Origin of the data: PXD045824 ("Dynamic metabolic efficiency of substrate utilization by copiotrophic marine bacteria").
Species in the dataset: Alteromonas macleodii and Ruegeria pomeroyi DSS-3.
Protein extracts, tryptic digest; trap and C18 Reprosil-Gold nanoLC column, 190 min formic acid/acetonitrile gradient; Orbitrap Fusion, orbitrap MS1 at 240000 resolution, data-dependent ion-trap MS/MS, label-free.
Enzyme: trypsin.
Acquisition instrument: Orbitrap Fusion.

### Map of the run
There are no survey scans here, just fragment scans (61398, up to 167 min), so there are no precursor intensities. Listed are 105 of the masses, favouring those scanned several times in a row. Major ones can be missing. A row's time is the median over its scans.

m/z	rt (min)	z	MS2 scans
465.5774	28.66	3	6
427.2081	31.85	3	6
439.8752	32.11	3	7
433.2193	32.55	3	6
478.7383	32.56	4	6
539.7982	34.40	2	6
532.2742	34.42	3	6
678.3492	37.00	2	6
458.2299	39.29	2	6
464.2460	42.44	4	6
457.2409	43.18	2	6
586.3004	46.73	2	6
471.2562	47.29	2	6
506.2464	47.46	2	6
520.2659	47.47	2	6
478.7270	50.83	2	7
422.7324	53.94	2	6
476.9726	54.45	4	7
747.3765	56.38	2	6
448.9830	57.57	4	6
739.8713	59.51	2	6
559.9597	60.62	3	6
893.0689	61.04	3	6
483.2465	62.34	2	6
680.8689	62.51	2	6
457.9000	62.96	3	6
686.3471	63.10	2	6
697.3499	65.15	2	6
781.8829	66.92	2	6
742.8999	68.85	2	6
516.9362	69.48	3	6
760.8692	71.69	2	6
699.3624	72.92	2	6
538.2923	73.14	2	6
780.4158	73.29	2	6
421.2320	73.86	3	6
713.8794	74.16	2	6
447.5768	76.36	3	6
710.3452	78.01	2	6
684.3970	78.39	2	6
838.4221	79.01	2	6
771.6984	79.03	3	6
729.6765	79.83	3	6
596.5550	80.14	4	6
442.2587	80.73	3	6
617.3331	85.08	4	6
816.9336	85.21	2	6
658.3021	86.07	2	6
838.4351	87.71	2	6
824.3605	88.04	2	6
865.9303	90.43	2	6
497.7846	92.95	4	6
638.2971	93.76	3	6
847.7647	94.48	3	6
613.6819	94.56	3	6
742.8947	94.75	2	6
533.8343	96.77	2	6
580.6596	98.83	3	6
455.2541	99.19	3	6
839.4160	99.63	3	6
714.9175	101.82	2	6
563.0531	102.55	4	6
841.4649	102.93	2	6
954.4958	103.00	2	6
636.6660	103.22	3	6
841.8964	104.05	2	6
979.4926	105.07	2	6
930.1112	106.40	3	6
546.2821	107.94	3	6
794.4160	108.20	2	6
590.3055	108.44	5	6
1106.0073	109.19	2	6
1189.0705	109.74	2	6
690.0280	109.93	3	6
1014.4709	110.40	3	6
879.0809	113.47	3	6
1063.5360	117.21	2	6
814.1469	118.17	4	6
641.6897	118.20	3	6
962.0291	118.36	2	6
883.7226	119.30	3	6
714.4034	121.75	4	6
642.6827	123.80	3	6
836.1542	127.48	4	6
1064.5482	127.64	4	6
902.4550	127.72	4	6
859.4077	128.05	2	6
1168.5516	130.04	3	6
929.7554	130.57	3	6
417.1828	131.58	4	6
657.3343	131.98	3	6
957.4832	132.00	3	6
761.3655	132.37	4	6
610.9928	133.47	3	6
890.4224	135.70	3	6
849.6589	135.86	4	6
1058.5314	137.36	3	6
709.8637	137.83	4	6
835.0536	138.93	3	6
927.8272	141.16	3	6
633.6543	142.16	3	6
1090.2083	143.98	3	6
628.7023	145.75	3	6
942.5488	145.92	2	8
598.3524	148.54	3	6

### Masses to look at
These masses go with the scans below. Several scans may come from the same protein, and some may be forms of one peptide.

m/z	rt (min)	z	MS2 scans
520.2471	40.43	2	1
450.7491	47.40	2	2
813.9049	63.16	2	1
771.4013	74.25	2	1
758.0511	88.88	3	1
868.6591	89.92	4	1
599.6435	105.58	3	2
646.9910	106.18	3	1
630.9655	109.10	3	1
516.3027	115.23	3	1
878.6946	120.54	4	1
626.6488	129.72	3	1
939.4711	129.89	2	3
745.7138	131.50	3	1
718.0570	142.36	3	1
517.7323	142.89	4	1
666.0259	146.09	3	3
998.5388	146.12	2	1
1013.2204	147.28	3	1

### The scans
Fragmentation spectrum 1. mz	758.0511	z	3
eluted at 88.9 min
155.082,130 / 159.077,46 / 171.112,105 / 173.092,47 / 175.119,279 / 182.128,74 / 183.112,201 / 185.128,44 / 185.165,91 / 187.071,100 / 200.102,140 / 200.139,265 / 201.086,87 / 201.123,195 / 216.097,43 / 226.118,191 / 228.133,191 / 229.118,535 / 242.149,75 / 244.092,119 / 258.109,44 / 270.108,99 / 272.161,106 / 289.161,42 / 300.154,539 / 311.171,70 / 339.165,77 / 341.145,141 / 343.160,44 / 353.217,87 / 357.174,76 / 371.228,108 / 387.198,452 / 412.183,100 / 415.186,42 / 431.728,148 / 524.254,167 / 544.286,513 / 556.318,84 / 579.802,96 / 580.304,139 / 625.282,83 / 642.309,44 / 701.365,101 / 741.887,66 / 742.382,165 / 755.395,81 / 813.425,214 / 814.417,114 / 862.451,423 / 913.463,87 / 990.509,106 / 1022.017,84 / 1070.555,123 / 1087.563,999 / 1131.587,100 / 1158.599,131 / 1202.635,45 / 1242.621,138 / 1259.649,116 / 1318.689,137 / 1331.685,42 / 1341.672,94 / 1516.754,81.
Assigned peaks: 155.082: int. PG; 159.077: int. DA-CO; 171.112: int. AV; 173.092: int. AT; 175.119: y(1); 185.128: int. IA; 187.071: int. DA; 200.139: int. NI-CO; 201.123: a(2); 216.097: int. EN-CO; 226.118: int. PQ; 228.133: int. NI; 229.118: b(2); 242.149: int. QL; 244.092: int. EN; 258.109: int. ADA; 272.161: a(3); 300.154: b(3); 339.165: int. ENI-H2O; 343.160: int. VEN; 357.174: int. ENI; 387.198: y(3); 431.728: y(7)(2+); 524.254: y(4); 544.286: y(10)(2+); 579.802: y(11)(2+); 580.304: y(11)(2+)+i; 625.282: b(6)-NH3; 642.309: b(6); 755.395: b(7); 862.451: y(7); 990.509: y(9); 1022.017: y(20)(2+); 1087.563: y(10); 1158.599: y(11); 1242.621: y(12)-NH3; 1259.649: y(12); 1516.754: y(15)
Match: LDAVENIADATAPGAPQLHPDR as its M+1 isotope
Reliability: near certain, 99%
Source protein: Xanthine dehydrogenase family protein, small/large subunits (SPO0830, Q5LV72)

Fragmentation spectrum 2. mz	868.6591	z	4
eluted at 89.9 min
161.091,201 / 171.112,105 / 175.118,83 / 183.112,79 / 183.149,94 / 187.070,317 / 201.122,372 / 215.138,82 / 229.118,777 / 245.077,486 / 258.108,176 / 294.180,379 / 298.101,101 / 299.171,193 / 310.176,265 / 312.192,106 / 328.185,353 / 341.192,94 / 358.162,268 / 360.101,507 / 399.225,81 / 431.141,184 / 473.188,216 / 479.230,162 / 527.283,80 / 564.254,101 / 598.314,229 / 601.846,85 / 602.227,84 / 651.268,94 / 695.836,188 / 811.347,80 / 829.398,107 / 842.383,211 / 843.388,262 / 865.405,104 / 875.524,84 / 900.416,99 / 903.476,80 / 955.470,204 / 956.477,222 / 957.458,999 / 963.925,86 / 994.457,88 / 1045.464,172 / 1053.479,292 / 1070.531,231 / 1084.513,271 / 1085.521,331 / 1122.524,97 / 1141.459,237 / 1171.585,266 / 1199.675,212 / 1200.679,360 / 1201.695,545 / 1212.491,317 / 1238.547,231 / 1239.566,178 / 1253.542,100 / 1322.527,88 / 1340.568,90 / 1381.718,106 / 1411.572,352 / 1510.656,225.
Assigned peaks: no ion series assigned
Match: no peptide assigned

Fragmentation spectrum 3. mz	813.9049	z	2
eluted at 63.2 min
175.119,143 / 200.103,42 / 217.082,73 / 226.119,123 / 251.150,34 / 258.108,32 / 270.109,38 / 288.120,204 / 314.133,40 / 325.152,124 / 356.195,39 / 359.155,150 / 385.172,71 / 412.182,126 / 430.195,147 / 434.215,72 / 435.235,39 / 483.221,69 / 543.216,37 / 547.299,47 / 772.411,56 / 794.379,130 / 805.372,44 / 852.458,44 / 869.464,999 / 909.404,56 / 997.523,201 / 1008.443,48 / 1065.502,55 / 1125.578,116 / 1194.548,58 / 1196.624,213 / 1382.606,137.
Assigned peaks: no ion series assigned
Match: no reliable match

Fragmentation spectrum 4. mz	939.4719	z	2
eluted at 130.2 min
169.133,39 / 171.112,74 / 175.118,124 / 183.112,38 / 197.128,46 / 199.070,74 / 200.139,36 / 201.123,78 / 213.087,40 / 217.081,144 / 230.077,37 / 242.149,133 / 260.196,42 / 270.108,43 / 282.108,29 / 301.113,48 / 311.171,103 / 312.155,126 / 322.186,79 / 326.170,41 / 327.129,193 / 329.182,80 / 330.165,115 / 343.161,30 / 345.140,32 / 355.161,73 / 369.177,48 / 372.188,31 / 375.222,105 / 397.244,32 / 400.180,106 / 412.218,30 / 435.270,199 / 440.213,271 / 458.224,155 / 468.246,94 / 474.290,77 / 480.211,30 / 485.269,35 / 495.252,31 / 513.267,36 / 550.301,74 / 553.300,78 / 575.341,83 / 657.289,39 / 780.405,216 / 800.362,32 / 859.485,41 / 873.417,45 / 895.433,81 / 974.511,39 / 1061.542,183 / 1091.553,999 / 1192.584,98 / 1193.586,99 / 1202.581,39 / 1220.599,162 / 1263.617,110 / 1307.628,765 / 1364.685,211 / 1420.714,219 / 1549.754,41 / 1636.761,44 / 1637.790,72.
Assigned peaks: 169.133: int. PV-CO; 175.118: y(1); 183.112: int. LS-H2O; 197.128: int. PV; 199.070: int. SE-H2O; 201.123: int. LS; 217.081: int. SE; 242.149: b(3); 311.171: b(4)-H2O; 312.155: int. PVD; 322.186: y(2); 326.170: int. EPV; 329.182: b(4); 330.165: int. LSE; 435.270: y(3); 440.213: b(5)-H2O; 458.224: b(5); 550.301: y(4); 553.300: b(6)-H2O; 657.289: int. PVDMVD; 780.405: y(6); 895.433: y(7); 1091.553: y(9); 1202.581: y(10)-H2O; 1220.599: y(10); 1307.628: y(11); 1420.714: y(12); 1549.754: y(13)
Match: AGLSEISEPVDMVDIFR
Reliability: near certain, 99%
Source protein: CoA-binding domain protein (SPO1153, Q5LUA2)
Probably mixed in: VADNITAMSDGNLTVDLK (2+, m/z 938.97): 171.112: b(2); 260.196: y(2); 375.222: y(3); 400.180: b(4); 474.290: y(4); 513.267: b(5); 575.341: y(5); 859.485: y(8); 974.511: y(9); 1061.542: y(10); 1192.584: y(11); 1263.617: y(12)

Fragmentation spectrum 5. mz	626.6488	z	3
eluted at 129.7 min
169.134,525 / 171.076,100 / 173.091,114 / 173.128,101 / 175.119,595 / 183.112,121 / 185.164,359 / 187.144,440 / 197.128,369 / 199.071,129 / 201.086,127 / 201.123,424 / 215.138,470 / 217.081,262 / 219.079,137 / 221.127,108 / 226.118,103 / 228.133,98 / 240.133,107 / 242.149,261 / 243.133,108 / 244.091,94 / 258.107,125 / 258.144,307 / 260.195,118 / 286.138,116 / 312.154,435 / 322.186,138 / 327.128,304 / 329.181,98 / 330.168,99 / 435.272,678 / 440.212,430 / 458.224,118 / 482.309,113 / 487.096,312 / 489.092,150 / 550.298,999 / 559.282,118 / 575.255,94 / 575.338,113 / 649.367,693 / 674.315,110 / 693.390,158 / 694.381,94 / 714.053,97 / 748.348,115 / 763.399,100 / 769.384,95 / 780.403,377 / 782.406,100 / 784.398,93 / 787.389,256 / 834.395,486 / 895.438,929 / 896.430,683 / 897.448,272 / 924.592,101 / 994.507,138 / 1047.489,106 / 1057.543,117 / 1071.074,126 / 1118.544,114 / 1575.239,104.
The same neutral mass as scan 4, at another charge and at about the same time. Shared peaks include scan 4's b(4), b(5), y(1), y(2), y(3), y(4), y(6) and y(7).
Assigned peaks: 175.119: y(1); 240.133: int. GLS-H2O; 242.149: b(3); 258.144: int. GLS; 312.154: int. PVD; 322.186: y(2); 329.181: b(4); 330.168: int. LSE; 435.272: y(3); 440.212: b(5)-H2O; 458.224: b(5); 550.298: y(4); 649.367: y(5); 769.384: b(8)-H2O; 780.403: y(6); 787.389: b(8); 895.438: y(7); 994.507: y(8)
Match: AGLSEISEPVDMVDIFR
Reliability: near certain, 99%
Source protein: CoA-binding domain protein (SPO1153, Q5LUA2)

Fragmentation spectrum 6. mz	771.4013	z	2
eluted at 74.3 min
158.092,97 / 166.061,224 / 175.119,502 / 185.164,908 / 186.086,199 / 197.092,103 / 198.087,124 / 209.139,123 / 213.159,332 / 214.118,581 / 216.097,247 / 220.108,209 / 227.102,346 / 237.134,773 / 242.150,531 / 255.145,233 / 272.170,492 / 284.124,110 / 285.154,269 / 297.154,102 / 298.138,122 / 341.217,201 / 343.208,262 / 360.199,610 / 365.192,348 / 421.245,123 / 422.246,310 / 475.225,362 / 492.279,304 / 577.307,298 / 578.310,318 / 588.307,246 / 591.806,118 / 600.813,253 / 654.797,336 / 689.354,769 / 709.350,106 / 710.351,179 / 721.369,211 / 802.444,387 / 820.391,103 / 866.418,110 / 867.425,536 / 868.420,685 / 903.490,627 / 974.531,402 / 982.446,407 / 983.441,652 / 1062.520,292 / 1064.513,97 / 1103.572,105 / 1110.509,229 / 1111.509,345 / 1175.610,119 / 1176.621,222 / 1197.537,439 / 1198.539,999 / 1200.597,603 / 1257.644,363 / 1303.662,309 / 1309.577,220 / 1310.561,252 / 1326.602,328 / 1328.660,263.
Assigned peaks: 158.092: y(1)-NH3; 175.119: y(1); 197.092: b(2)-NH3; 214.118: b(2); 284.124: int. GPE; 285.154: b(3); 298.138: int. PEA; 360.199: y(3); 475.225: y(4); 588.307: y(5); 591.806: y(11)-H2O(2+); 600.813: y(11)(2+); 689.354: y(6); 802.444: y(7); 903.490: y(8); 974.531: y(9); 1103.572: y(10); 1257.644: y(12); 1328.660: y(13)
Match: VNAGPEATLTLDQGR
Reliability: near certain, 99%
Source protein: Xanthine dehydrogenase family protein, small/large subunits (SPO0830, Q5LV72)

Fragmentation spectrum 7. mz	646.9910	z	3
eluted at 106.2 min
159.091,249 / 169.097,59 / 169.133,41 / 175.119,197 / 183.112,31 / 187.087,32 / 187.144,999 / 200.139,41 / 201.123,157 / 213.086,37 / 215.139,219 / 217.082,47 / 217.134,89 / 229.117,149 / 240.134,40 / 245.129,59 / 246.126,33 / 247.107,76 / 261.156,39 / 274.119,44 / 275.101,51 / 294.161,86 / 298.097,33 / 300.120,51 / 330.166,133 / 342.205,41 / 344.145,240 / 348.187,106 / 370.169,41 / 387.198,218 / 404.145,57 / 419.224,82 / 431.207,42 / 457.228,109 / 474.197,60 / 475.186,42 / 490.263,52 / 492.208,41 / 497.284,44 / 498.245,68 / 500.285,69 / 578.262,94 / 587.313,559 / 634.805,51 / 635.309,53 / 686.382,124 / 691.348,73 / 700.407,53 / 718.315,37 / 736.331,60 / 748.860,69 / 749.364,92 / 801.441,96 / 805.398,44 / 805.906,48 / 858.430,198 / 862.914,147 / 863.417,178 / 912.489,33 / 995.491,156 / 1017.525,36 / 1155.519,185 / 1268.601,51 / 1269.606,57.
Assigned peaks: 175.119: y(1); 187.144: a(2); 201.123: int. LD-CO; 213.086: int. PD; 215.139: b(2); 229.117: int. LD; 246.126: int. IC[Carbamidomethyl]-CO; 274.119: int. IC[Carbamidomethyl]; 298.097: int. C[Carbamidomethyl]H; 330.166: b(3); 344.145: int. DLD; 370.169: y(3)-NH3; 387.198: y(3); 457.228: int. LDLD; 498.245: y(9)(2+); 500.285: y(4); 578.262: y(10)(2+); 634.805: y(11)(2+); 635.309: y(11)(2+)+i; 686.382: y(6); 691.348: y(12)(2+); 748.860: y(13)(2+); 749.364: y(13)(2+)+i; 805.398: y(14)(2+); 805.906: y(14)(2+)+i; 858.430: y(8); 862.914: y(15)(2+); 863.417: y(15)(2+)+i; 995.491: y(9); 1155.519: y(10); 1268.601: y(11); 1269.606: y(11)+i
Match: TLDLDLIC[Carbamidomethyl]HGDSVLPDR
Reliability: near certain, 98%
Source protein: 2-amino-4-hydroxy-6-hydroxymethyldihydropteridine pyrophosphokinase (folK, Q5LNJ9)
Probably mixed in: QYEAPFWSETLPAASGGK (3+, m/z 646.98): 261.156: y(3); 348.187: y(4); 419.224: y(5); 490.263: y(6); 492.208: b(4); 587.313: y(7); 736.331: b(6); 801.441: y(9); 1017.525: y(11)

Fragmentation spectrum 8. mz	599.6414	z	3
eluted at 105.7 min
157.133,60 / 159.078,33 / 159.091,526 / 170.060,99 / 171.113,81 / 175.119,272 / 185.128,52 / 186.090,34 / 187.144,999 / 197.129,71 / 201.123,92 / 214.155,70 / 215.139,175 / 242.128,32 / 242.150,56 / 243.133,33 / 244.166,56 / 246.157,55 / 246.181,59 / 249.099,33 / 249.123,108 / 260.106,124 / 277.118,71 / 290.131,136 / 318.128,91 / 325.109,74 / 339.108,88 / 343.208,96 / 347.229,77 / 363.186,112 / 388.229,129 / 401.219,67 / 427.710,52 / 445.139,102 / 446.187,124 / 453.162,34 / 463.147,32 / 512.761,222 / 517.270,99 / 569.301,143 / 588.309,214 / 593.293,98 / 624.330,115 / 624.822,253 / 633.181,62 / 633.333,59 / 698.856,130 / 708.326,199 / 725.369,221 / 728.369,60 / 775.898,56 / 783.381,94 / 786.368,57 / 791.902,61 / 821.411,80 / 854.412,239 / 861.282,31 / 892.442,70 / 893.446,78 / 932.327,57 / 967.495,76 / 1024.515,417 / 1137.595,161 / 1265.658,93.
Assigned peaks: 159.091: immonium W; 171.113: int. IG; 175.119: y(1); 187.144: a(2); 197.129: b(2)-H2O; 214.155: int. QI-CO; 215.139: b(2); 242.150: int. QI; 243.133: int. IE; 246.157: y(2); 260.106: int. MQ; 290.131: int. WM-CO; 318.128: int. WM; 363.186: y(7)(2+); 388.229: y(4); 401.219: b(3); 427.710: y(8)(2+); 446.187: int. WMQ; 512.761: y(10)(2+); 517.270: y(5); 569.301: y(11)(2+); 588.309: y(6); 624.330: y(12)-H2O(2+); 624.822: y(12)-NH3(2+); 633.333: y(12)(2+); 698.856: y(13)(2+); 725.369: y(7); 783.381: y(14)-NH3(2+); 791.902: y(14)(2+); 854.412: y(8); 967.495: y(9); 1024.515: y(10); 1137.595: y(11); 1265.658: y(12)
Match: TIWMQIGIEHAEAAAR
Reliability: near certain, 99%
Source protein: CoA-binding domain protein (SPO1153, Q5LUA2)

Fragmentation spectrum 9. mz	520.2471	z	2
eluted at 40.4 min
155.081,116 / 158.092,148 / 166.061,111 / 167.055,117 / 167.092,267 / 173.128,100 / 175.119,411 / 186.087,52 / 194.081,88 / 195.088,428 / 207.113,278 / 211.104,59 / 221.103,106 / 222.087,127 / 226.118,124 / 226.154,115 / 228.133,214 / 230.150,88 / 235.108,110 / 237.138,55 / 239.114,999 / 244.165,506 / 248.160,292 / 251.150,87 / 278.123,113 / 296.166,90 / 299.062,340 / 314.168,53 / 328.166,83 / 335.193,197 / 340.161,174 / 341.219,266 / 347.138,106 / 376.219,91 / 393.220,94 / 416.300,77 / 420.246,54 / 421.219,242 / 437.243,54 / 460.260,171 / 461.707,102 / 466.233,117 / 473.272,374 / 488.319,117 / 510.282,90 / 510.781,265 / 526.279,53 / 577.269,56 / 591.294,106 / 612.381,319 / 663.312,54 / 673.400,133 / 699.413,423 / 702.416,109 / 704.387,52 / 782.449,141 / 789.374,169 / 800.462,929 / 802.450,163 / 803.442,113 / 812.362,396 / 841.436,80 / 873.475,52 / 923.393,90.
Assigned peaks: 228.133: b(2); 230.150: y(2)-H2O; 248.160: y(2); 335.193: y(3); 461.707: y(8)-H2O(2+); 466.233: y(4); 577.269: y(5)-NH3; 812.362: y(7); 923.393: y(8)-NH3
Match: VQSMQMSTK
Reliability: very likely, 90%
Source protein: Xanthine dehydrogenase family protein, small/large subunits (SPO0830, Q5LV72)
Probably mixed in: M[Oxidation]KLHELSDNPGATK (3+, m/z 519.60): 376.219: y(4); 473.272: y(5); 526.279: b(4); 789.374: y(8)

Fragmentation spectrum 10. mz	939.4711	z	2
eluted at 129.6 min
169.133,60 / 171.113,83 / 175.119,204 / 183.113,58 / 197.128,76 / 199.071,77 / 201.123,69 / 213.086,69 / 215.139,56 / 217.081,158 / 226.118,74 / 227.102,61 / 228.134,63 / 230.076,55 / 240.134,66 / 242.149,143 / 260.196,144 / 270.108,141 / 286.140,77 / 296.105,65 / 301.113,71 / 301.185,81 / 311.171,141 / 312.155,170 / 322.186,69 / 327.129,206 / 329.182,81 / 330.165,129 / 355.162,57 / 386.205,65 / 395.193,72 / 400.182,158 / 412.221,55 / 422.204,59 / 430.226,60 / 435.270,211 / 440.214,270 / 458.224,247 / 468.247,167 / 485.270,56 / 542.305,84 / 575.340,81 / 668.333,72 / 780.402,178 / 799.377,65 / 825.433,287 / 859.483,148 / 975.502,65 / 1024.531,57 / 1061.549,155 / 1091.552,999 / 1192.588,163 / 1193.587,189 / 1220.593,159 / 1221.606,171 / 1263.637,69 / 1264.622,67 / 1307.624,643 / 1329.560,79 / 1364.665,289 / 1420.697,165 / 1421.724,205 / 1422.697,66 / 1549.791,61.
The same precursor as scan 4. Recurring here: that scan's y(1), y(2), y(3), y(6), y(9), y(10), y(11) and y(12).
Assigned peaks: 169.133: int. PV-CO; 171.113: int. GL; 175.119: y(1); 183.113: int. LS-H2O; 197.128: int. PV; 199.071: int. SE-H2O; 201.123: int. LS; 217.081: int. SE; 227.102: int. EP; 242.149: b(3); 301.185: a(4); 311.171: b(4)-H2O; 312.155: int. PVD; 322.186: y(2); 329.182: b(4); 330.165: int. LSE; 430.226: a(5); 435.270: y(3); 440.214: b(5)-H2O; 458.224: b(5); 780.402: y(6); 1091.552: y(9); 1220.593: y(10); 1221.606: y(10)+i; 1307.624: y(11); 1420.697: y(12)
Match: AGLSEISEPVDMVDIFR
Reliability: near certain, 99%
Source protein: CoA-binding domain protein (SPO1153, Q5LUA2)

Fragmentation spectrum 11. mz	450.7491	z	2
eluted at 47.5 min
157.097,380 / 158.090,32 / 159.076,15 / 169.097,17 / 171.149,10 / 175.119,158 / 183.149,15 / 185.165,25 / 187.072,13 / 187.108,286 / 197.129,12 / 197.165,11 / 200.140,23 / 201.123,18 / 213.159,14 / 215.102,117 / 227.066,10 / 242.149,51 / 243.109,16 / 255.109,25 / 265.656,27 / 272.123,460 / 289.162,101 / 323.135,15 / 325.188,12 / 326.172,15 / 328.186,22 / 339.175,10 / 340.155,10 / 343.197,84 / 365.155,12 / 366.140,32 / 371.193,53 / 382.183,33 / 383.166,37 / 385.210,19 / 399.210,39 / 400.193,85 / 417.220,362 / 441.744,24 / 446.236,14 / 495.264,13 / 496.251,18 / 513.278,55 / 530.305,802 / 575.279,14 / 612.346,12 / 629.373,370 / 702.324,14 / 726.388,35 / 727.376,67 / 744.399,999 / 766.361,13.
Assigned peaks: 157.097: b(2); 158.090: y(1)-NH3; 175.119: y(1); 185.165: int. VI-CO; 187.108: int. VD-CO; 213.159: int. VI; 215.102: int. VD; 242.149: int. IQ; 243.109: int. QN; 265.656: y(4)(2+); 272.123: b(3); 289.162: y(2); 328.186: int. DVI; 343.197: a(4); 371.193: b(4); 399.210: y(3)-H2O; 400.193: y(3)-NH3; 417.220: y(3); 441.744: p-H2O(2+); 513.278: y(4)-NH3; 530.305: y(4); 629.373: y(5); 727.376: y(6)-NH3; 744.399: y(6)
Match: GVDVIQNR
Reliability: near certain, 99%
Source protein: CoA-binding domain protein (SPO1153, Q5LUA2)

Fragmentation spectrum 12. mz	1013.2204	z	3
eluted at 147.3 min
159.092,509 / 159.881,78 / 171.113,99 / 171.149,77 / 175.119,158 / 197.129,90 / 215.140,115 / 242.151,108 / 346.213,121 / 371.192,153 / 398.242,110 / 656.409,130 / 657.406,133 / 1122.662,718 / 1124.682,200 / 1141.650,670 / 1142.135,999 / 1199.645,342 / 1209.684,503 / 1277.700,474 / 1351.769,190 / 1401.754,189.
Assigned peaks: no ion series assigned
Match: unidentified

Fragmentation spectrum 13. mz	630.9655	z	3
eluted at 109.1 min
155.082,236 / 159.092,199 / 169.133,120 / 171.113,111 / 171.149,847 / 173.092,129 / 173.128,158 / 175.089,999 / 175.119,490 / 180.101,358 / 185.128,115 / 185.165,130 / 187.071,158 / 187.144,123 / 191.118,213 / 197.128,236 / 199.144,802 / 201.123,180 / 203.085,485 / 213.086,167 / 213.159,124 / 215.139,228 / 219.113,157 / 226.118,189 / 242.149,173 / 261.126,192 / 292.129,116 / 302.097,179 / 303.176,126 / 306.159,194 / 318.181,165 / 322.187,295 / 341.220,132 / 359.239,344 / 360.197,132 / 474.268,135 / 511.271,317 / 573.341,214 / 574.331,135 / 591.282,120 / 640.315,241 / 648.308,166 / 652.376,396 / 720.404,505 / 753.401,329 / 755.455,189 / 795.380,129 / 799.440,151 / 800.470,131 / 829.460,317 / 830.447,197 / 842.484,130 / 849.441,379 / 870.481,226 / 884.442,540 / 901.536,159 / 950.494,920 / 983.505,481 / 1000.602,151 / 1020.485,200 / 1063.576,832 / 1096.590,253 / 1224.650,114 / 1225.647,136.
Assigned peaks: 175.089: a(2); 175.119: y(1); 203.085: b(2); 242.149: int. GAL; 292.129: int. YGA; 302.097: int. ADD; 303.176: y(3); 341.220: int. GALV; 511.271: y(5); 640.315: y(6); 753.401: y(7); 884.442: y(8); 983.505: y(9); 1096.590: y(10); 1224.650: y(12); 1225.647: y(12)+i
Match: AMADDYGALVMLEHAGAR
Reliability: near certain, 99%
Source protein: Heme NO-binding domain-containing protein (SPO2748, Q5LPV1)
Probably mixed in: VVITEFVDIAR (2+, m/z 631.36): 199.144: b(2); 359.239: y(3); 474.268: y(4); 720.404: y(6); 849.441: y(7); 950.494: y(8); 1063.576: y(9)

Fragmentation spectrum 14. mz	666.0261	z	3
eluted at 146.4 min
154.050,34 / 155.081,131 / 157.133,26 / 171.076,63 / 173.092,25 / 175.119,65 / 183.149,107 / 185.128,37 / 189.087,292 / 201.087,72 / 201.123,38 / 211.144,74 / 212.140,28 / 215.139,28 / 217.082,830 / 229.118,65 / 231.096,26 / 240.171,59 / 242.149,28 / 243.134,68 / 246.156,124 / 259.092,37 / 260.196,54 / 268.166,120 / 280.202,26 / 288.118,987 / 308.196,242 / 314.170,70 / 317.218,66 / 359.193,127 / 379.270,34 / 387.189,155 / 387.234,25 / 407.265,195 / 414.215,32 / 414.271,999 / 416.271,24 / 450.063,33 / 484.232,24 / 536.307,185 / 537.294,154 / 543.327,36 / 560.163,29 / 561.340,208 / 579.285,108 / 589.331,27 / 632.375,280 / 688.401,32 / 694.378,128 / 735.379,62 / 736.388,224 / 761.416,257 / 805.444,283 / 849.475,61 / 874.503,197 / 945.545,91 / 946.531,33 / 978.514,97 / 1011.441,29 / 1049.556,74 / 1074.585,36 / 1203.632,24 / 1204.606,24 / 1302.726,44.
Assigned peaks: 155.081: int. PG; 157.133: int. AL-CO; 173.092: int. EA-CO; 183.149: int. PI-CO; 185.128: int. AL; 189.087: a(2); 201.087: int. EA; 201.123: int. VE-CO; 211.144: int. PI; 215.139: int. LE-CO; 217.082: b(2); 229.118: int. VE; 231.096: int. EE-CO; 243.134: int. LE; 259.092: int. EE; 260.196: y(2); 268.166: int. AVP; 288.118: b(3); 308.196: int. PPI; 314.170: int. EAL; 317.218: y(3); 359.193: a(4); 387.189: b(4); 407.265: int. VPPI; 414.271: y(4); 536.307: int. PPIVE; 561.340: y(5); 632.375: y(6); 694.378: b(7); 761.416: y(7); 805.444: y(15)(2+); 874.503: y(8); 945.545: y(9); 1074.585: y(10); 1203.632: y(11)
Match: SEAVPPIVEEALEAFPGLK
Reliability: near certain, 99%
Source protein: CoA-binding domain protein (SPO1153, Q5LUA2)

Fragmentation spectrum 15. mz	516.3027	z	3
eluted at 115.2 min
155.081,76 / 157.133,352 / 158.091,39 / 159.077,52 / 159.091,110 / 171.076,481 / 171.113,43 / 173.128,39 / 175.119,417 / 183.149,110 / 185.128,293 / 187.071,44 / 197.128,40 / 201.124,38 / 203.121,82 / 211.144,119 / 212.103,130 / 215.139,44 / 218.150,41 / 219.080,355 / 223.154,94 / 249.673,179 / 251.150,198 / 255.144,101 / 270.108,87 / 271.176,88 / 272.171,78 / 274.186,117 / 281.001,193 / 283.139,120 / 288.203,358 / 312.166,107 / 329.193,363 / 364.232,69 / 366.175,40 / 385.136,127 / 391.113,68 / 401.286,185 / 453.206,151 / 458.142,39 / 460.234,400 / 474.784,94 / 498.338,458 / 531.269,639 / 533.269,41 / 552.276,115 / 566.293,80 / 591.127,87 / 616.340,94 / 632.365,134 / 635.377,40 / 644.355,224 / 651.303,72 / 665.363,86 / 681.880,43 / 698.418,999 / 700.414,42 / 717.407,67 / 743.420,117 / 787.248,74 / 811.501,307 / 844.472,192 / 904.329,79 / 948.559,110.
Assigned peaks: 157.133: a(2); 158.091: y(1)-NH3; 175.119: y(1); 185.128: b(2); 271.176: y(2)-NH3; 288.203: y(2); 364.232: int. LHL; 366.175: int. DLH; 453.206: int. SDLH; 474.784: y(8)(2+); 698.418: y(6); 717.407: y(13)(2+); 811.501: y(7); 948.559: y(8)
Match: LAVSDLHLPALELR
Reliability: near certain, 98%
Source protein: Heme NO-binding domain-containing protein (SPO2748, Q5LPV1)

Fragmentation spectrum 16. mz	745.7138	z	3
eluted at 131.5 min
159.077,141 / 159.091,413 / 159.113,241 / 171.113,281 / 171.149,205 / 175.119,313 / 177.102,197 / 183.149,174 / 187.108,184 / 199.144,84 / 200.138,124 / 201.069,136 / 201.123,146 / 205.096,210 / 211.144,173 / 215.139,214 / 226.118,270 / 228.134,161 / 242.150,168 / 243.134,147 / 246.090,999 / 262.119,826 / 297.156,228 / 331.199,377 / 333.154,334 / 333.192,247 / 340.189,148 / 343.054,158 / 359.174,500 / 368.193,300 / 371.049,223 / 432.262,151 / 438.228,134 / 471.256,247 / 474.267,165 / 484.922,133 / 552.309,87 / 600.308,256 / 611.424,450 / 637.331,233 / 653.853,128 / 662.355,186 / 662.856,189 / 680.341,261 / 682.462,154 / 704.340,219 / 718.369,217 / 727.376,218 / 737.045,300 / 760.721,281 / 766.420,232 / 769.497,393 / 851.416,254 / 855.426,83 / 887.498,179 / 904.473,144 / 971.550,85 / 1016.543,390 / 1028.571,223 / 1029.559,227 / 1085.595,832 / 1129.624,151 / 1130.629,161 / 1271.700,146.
Assigned peaks: 177.102: a(2); 205.096: b(2); 262.119: b(3); 704.340: y(6); 851.416: y(7)
Match: GFGVPQAAIAQETLFDELAEK as its M+1 isotope
Reliability: long shot, 30%
Source protein: Xanthine dehydrogenase family protein, small/large subunits (SPO0830, Q5LV72), if the peptide is right

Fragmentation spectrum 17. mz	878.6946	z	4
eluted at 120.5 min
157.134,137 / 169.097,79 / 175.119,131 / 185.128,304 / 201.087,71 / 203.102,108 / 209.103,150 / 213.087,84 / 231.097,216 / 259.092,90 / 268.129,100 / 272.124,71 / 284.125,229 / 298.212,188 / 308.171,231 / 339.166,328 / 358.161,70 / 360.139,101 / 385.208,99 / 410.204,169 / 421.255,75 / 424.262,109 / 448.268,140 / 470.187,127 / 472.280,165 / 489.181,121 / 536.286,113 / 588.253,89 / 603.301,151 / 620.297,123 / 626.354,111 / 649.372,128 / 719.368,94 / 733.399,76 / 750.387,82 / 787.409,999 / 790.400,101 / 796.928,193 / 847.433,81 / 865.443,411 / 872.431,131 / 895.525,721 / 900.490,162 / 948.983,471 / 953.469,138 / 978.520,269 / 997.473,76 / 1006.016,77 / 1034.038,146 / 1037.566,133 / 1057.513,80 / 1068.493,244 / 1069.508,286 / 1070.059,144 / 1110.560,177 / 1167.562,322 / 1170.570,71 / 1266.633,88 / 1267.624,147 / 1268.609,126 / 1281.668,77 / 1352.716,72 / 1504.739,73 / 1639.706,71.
Assigned peaks: 209.103: b(2); 284.125: int. PAD; 308.171: b(3); 421.255: b(4); 448.268: y(8)(2+); 470.187: int. PADAD; 472.280: y(4); 536.286: b(5); 649.372: b(6); 847.433: b(8)-H2O; 865.443: b(8); 895.525: y(8); 978.520: b(9); 1110.560: b(22)-H2O(2+); 1267.624: y(24)(2+); 1504.739: b(15)
Match: AHVIDLTDLPADADGYVLGATETYDPPTKPLDK
Reliability: very likely, 90%
Source protein: Xanthine dehydrogenase family protein, small/large subunits (SPO0830, Q5LV72)

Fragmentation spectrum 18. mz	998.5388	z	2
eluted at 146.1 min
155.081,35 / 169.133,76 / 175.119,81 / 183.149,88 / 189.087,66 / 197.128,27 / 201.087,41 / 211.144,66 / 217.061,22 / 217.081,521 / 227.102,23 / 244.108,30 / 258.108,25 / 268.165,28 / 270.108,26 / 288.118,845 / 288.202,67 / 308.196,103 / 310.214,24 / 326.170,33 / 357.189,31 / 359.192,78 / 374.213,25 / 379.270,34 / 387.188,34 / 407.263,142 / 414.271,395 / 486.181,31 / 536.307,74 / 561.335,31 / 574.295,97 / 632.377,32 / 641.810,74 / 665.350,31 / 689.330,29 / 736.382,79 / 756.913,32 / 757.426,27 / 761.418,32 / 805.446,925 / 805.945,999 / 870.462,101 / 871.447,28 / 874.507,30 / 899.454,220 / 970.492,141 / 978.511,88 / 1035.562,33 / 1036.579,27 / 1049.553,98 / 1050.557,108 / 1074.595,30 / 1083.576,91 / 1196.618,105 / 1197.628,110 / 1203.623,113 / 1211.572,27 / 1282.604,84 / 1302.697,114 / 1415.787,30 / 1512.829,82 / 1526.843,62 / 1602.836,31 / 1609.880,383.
The same neutral mass as scan 14, in a different charge state and at about the same time. Recurring here: that scan's b(4), y(4), y(5), y(6), y(7), y(8), y(11) and y(15)(2+).
Assigned peaks: 155.081: int. PG; 169.133: int. VP-CO; 183.149: int. PI-CO; 189.087: a(2); 197.128: int. VP; 201.087: int. EA; 211.144: int. PI; 217.081: b(2); 268.165: int. AVP; 270.108: b(3)-H2O; 288.118: b(3); 308.196: int. PPI; 310.214: int. PIV; 359.192: a(4); 387.188: b(4); 407.263: int. VPPI; 414.271: y(4); 536.307: int. PPIVE; 561.335: y(5); 632.377: y(6); 665.350: int. PPIVEE; 756.913: y(14)(2+); 761.418: y(7); 805.446: y(15)(2+); 805.945: y(15)(2+)+i; 874.507: y(8); 1203.623: y(11); 1302.697: y(12); 1415.787: y(13); 1512.829: y(14); 1609.880: y(15)
Match: SEAVPPIVEEALEAFPGLK
Reliability: near certain, 99%
Source protein: CoA-binding domain protein (SPO1153, Q5LUA2)
Probably mixed in: AGEQFEAHDLLALAEDSLLAPLDAEAQR (3+, m/z 998.49): 175.119: y(1); 258.108: b(3); 374.213: y(3); 574.295: y(5); 899.454: y(8); 970.492: y(9); 1083.576: y(10); 1211.572: b(11); 1282.604: b(12)

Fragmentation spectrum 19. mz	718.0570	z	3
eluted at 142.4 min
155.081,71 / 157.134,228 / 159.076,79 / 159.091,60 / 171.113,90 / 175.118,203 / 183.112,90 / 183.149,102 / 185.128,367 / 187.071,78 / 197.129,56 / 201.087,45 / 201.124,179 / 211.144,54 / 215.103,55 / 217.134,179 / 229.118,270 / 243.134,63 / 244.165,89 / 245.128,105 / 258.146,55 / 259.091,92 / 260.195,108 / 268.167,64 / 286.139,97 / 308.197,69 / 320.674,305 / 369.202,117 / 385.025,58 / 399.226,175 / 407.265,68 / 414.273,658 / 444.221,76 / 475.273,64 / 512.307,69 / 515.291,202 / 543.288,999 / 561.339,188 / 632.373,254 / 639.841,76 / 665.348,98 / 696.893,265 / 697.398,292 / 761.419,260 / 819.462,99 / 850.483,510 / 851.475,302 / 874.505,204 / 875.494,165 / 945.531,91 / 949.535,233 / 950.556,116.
Compared with scan 18, the neutral mass is about 156.09 Da heavier. Recurring here: that scan's y(4), y(5), y(6), y(7) and y(8). Moved by the same mass: that scan's b(4) to 543.288 (b(5) here).
Assigned peaks: 155.081: int. PG; 157.134: int. AL-CO; 171.113: int. AV; 183.149: int. PI-CO; 185.128: int. AL; 197.129: int. VP; 201.087: int. EA; 201.124: int. VE-CO; 211.144: int. PI; 217.134: int. FP-CO; 229.118: int. VE; 243.134: int. LE; 245.128: int. FP; 259.091: int. EE; 260.195: y(2); 268.167: int. AVP; 308.197: int. PPI; 320.674: b(6)(2+); 369.202: b(7)(2+); 407.265: int. VPPI; 414.273: y(4); 444.221: b(4); 475.273: b(9)(2+); 515.291: a(5); 543.288: b(5); 561.339: y(5); 632.373: y(6); 639.841: b(12)(2+); 665.348: int. PPIVEE; 761.419: y(7); 850.483: b(8); 874.505: y(8); 945.531: y(9); 949.535: b(9)
Match: RSEAVPPIVEEALEAFPGLK
Reliability: near certain, 99%
Source protein: CoA-binding domain protein (SPO1153, Q5LUA2)

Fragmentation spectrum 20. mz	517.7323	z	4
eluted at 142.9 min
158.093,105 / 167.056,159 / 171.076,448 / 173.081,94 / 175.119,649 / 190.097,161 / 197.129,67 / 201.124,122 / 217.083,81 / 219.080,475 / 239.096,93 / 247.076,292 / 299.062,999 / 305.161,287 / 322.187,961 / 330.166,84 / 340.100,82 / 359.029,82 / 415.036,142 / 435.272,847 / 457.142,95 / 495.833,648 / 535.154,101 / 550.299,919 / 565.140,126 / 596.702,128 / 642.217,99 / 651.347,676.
Assigned peaks: no ion series assigned
Match: no peptide assigned

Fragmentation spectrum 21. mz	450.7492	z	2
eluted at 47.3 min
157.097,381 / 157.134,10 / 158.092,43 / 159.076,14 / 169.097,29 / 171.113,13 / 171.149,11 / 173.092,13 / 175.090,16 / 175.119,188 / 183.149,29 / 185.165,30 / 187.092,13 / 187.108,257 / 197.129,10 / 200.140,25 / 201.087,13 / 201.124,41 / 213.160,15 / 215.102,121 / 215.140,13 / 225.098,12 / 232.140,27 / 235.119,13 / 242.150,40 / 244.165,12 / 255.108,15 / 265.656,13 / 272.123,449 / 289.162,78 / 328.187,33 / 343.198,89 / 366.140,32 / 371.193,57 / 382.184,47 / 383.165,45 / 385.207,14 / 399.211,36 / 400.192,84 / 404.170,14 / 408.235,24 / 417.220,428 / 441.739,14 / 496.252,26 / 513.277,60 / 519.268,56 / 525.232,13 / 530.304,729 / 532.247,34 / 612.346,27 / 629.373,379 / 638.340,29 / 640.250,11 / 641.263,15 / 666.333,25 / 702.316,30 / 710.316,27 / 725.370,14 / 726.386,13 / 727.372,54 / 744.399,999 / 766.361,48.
The same precursor as scan 11 and at about the same time. The peaks in common include scan 11's b(4), y(1), y(2), y(3), y(4), y(4)(2+), y(5) and y(6).
Assigned peaks: 157.097: b(2); 158.092: y(1)-NH3; 175.119: y(1); 185.165: int. VI-CO; 187.108: int. VD-CO; 213.160: int. VI; 215.102: int. VD; 242.150: int. IQ; 265.656: y(4)(2+); 272.123: b(3); 289.162: y(2); 328.187: int. DVI; 343.198: a(4); 371.193: b(4); 399.211: y(3)-H2O; 400.192: y(3)-NH3; 417.220: y(3); 441.739: p-H2O(2+); 513.277: y(4)-NH3; 530.304: y(4); 629.373: y(5); 727.372: y(6)-NH3; 744.399: y(6)
Match: GVDVIQNR
Reliability: near certain, 99%
Source protein: CoA-binding domain protein (SPO1153, Q5LUA2)

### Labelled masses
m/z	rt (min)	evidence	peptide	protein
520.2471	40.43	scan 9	VQSMQMSTK	Xanthine dehydrogenase family protein, small/large subunits (Q5LV72)
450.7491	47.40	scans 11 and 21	GVDVIQNR	CoA-binding domain protein (Q5LUA2)
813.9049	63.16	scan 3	unlabelled	-
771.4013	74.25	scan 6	VNAGPEATLTLDQGR	Xanthine dehydrogenase family protein, small/large subunits (Q5LV72)
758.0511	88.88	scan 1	LDAVENIADATAPGAPQLHPDR as its M+1 isotope	Xanthine dehydrogenase family protein, small/large subunits (Q5LV72)
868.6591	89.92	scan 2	unlabelled	-
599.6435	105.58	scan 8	TIWMQIGIEHAEAAAR	CoA-binding domain protein (Q5LUA2)
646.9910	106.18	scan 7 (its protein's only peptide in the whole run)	TLDLDLIC[Carbamidomethyl]HGDSVLPDR	folK (rests on one peptide)
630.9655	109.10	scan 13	AMADDYGALVMLEHAGAR	Heme NO-binding domain-containing protein (Q5LPV1)
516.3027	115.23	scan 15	LAVSDLHLPALELR	Heme NO-binding domain-containing protein (Q5LPV1)
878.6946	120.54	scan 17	AHVIDLTDLPADADGYVLGATETYDPPTKPLDK	Xanthine dehydrogenase family protein, small/large subunits (Q5LV72)
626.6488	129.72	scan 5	AGLSEISEPVDMVDIFR	CoA-binding domain protein (Q5LUA2)
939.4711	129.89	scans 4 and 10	AGLSEISEPVDMVDIFR	CoA-binding domain protein (Q5LUA2)
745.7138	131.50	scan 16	GFGVPQAAIAQETLFDELAEK as its M+1 isotope (only a guess)	Xanthine dehydrogenase family protein, small/large subunits (Q5LV72), if the peptide is right
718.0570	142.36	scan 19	RSEAVPPIVEEALEAFPGLK	CoA-binding domain protein (Q5LUA2)
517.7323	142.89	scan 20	unlabelled	-
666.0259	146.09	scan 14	SEAVPPIVEEALEAFPGLK	CoA-binding domain protein (Q5LUA2)
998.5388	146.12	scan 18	SEAVPPIVEEALEAFPGLK	CoA-binding domain protein (Q5LUA2)
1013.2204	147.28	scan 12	unlabelled	-

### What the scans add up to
- Scans 1, 6, 9 and 17: 4 peptides of Xanthine dehydrogenase family protein, small/large subunits (SPO0830, Q5LV72). These scans cover residues 291-312, 434-442, 707-721 and 730-762 of its 915 residues. Scan 16 may belong here too.
- Scans 4, 5, 8, 10, 11, 14, 18, 19 and 21: 5 peptides of CoA-binding domain protein (SPO1153, Q5LUA2). These scans cover residues 67-119 and 124-131 of its 158 residues.
- Scans 13 and 15: 2 peptides of Heme NO-binding domain-containing protein (SPO2748, Q5LPV1). These scans cover residues 109-122 and 150-167 of its 195 residues.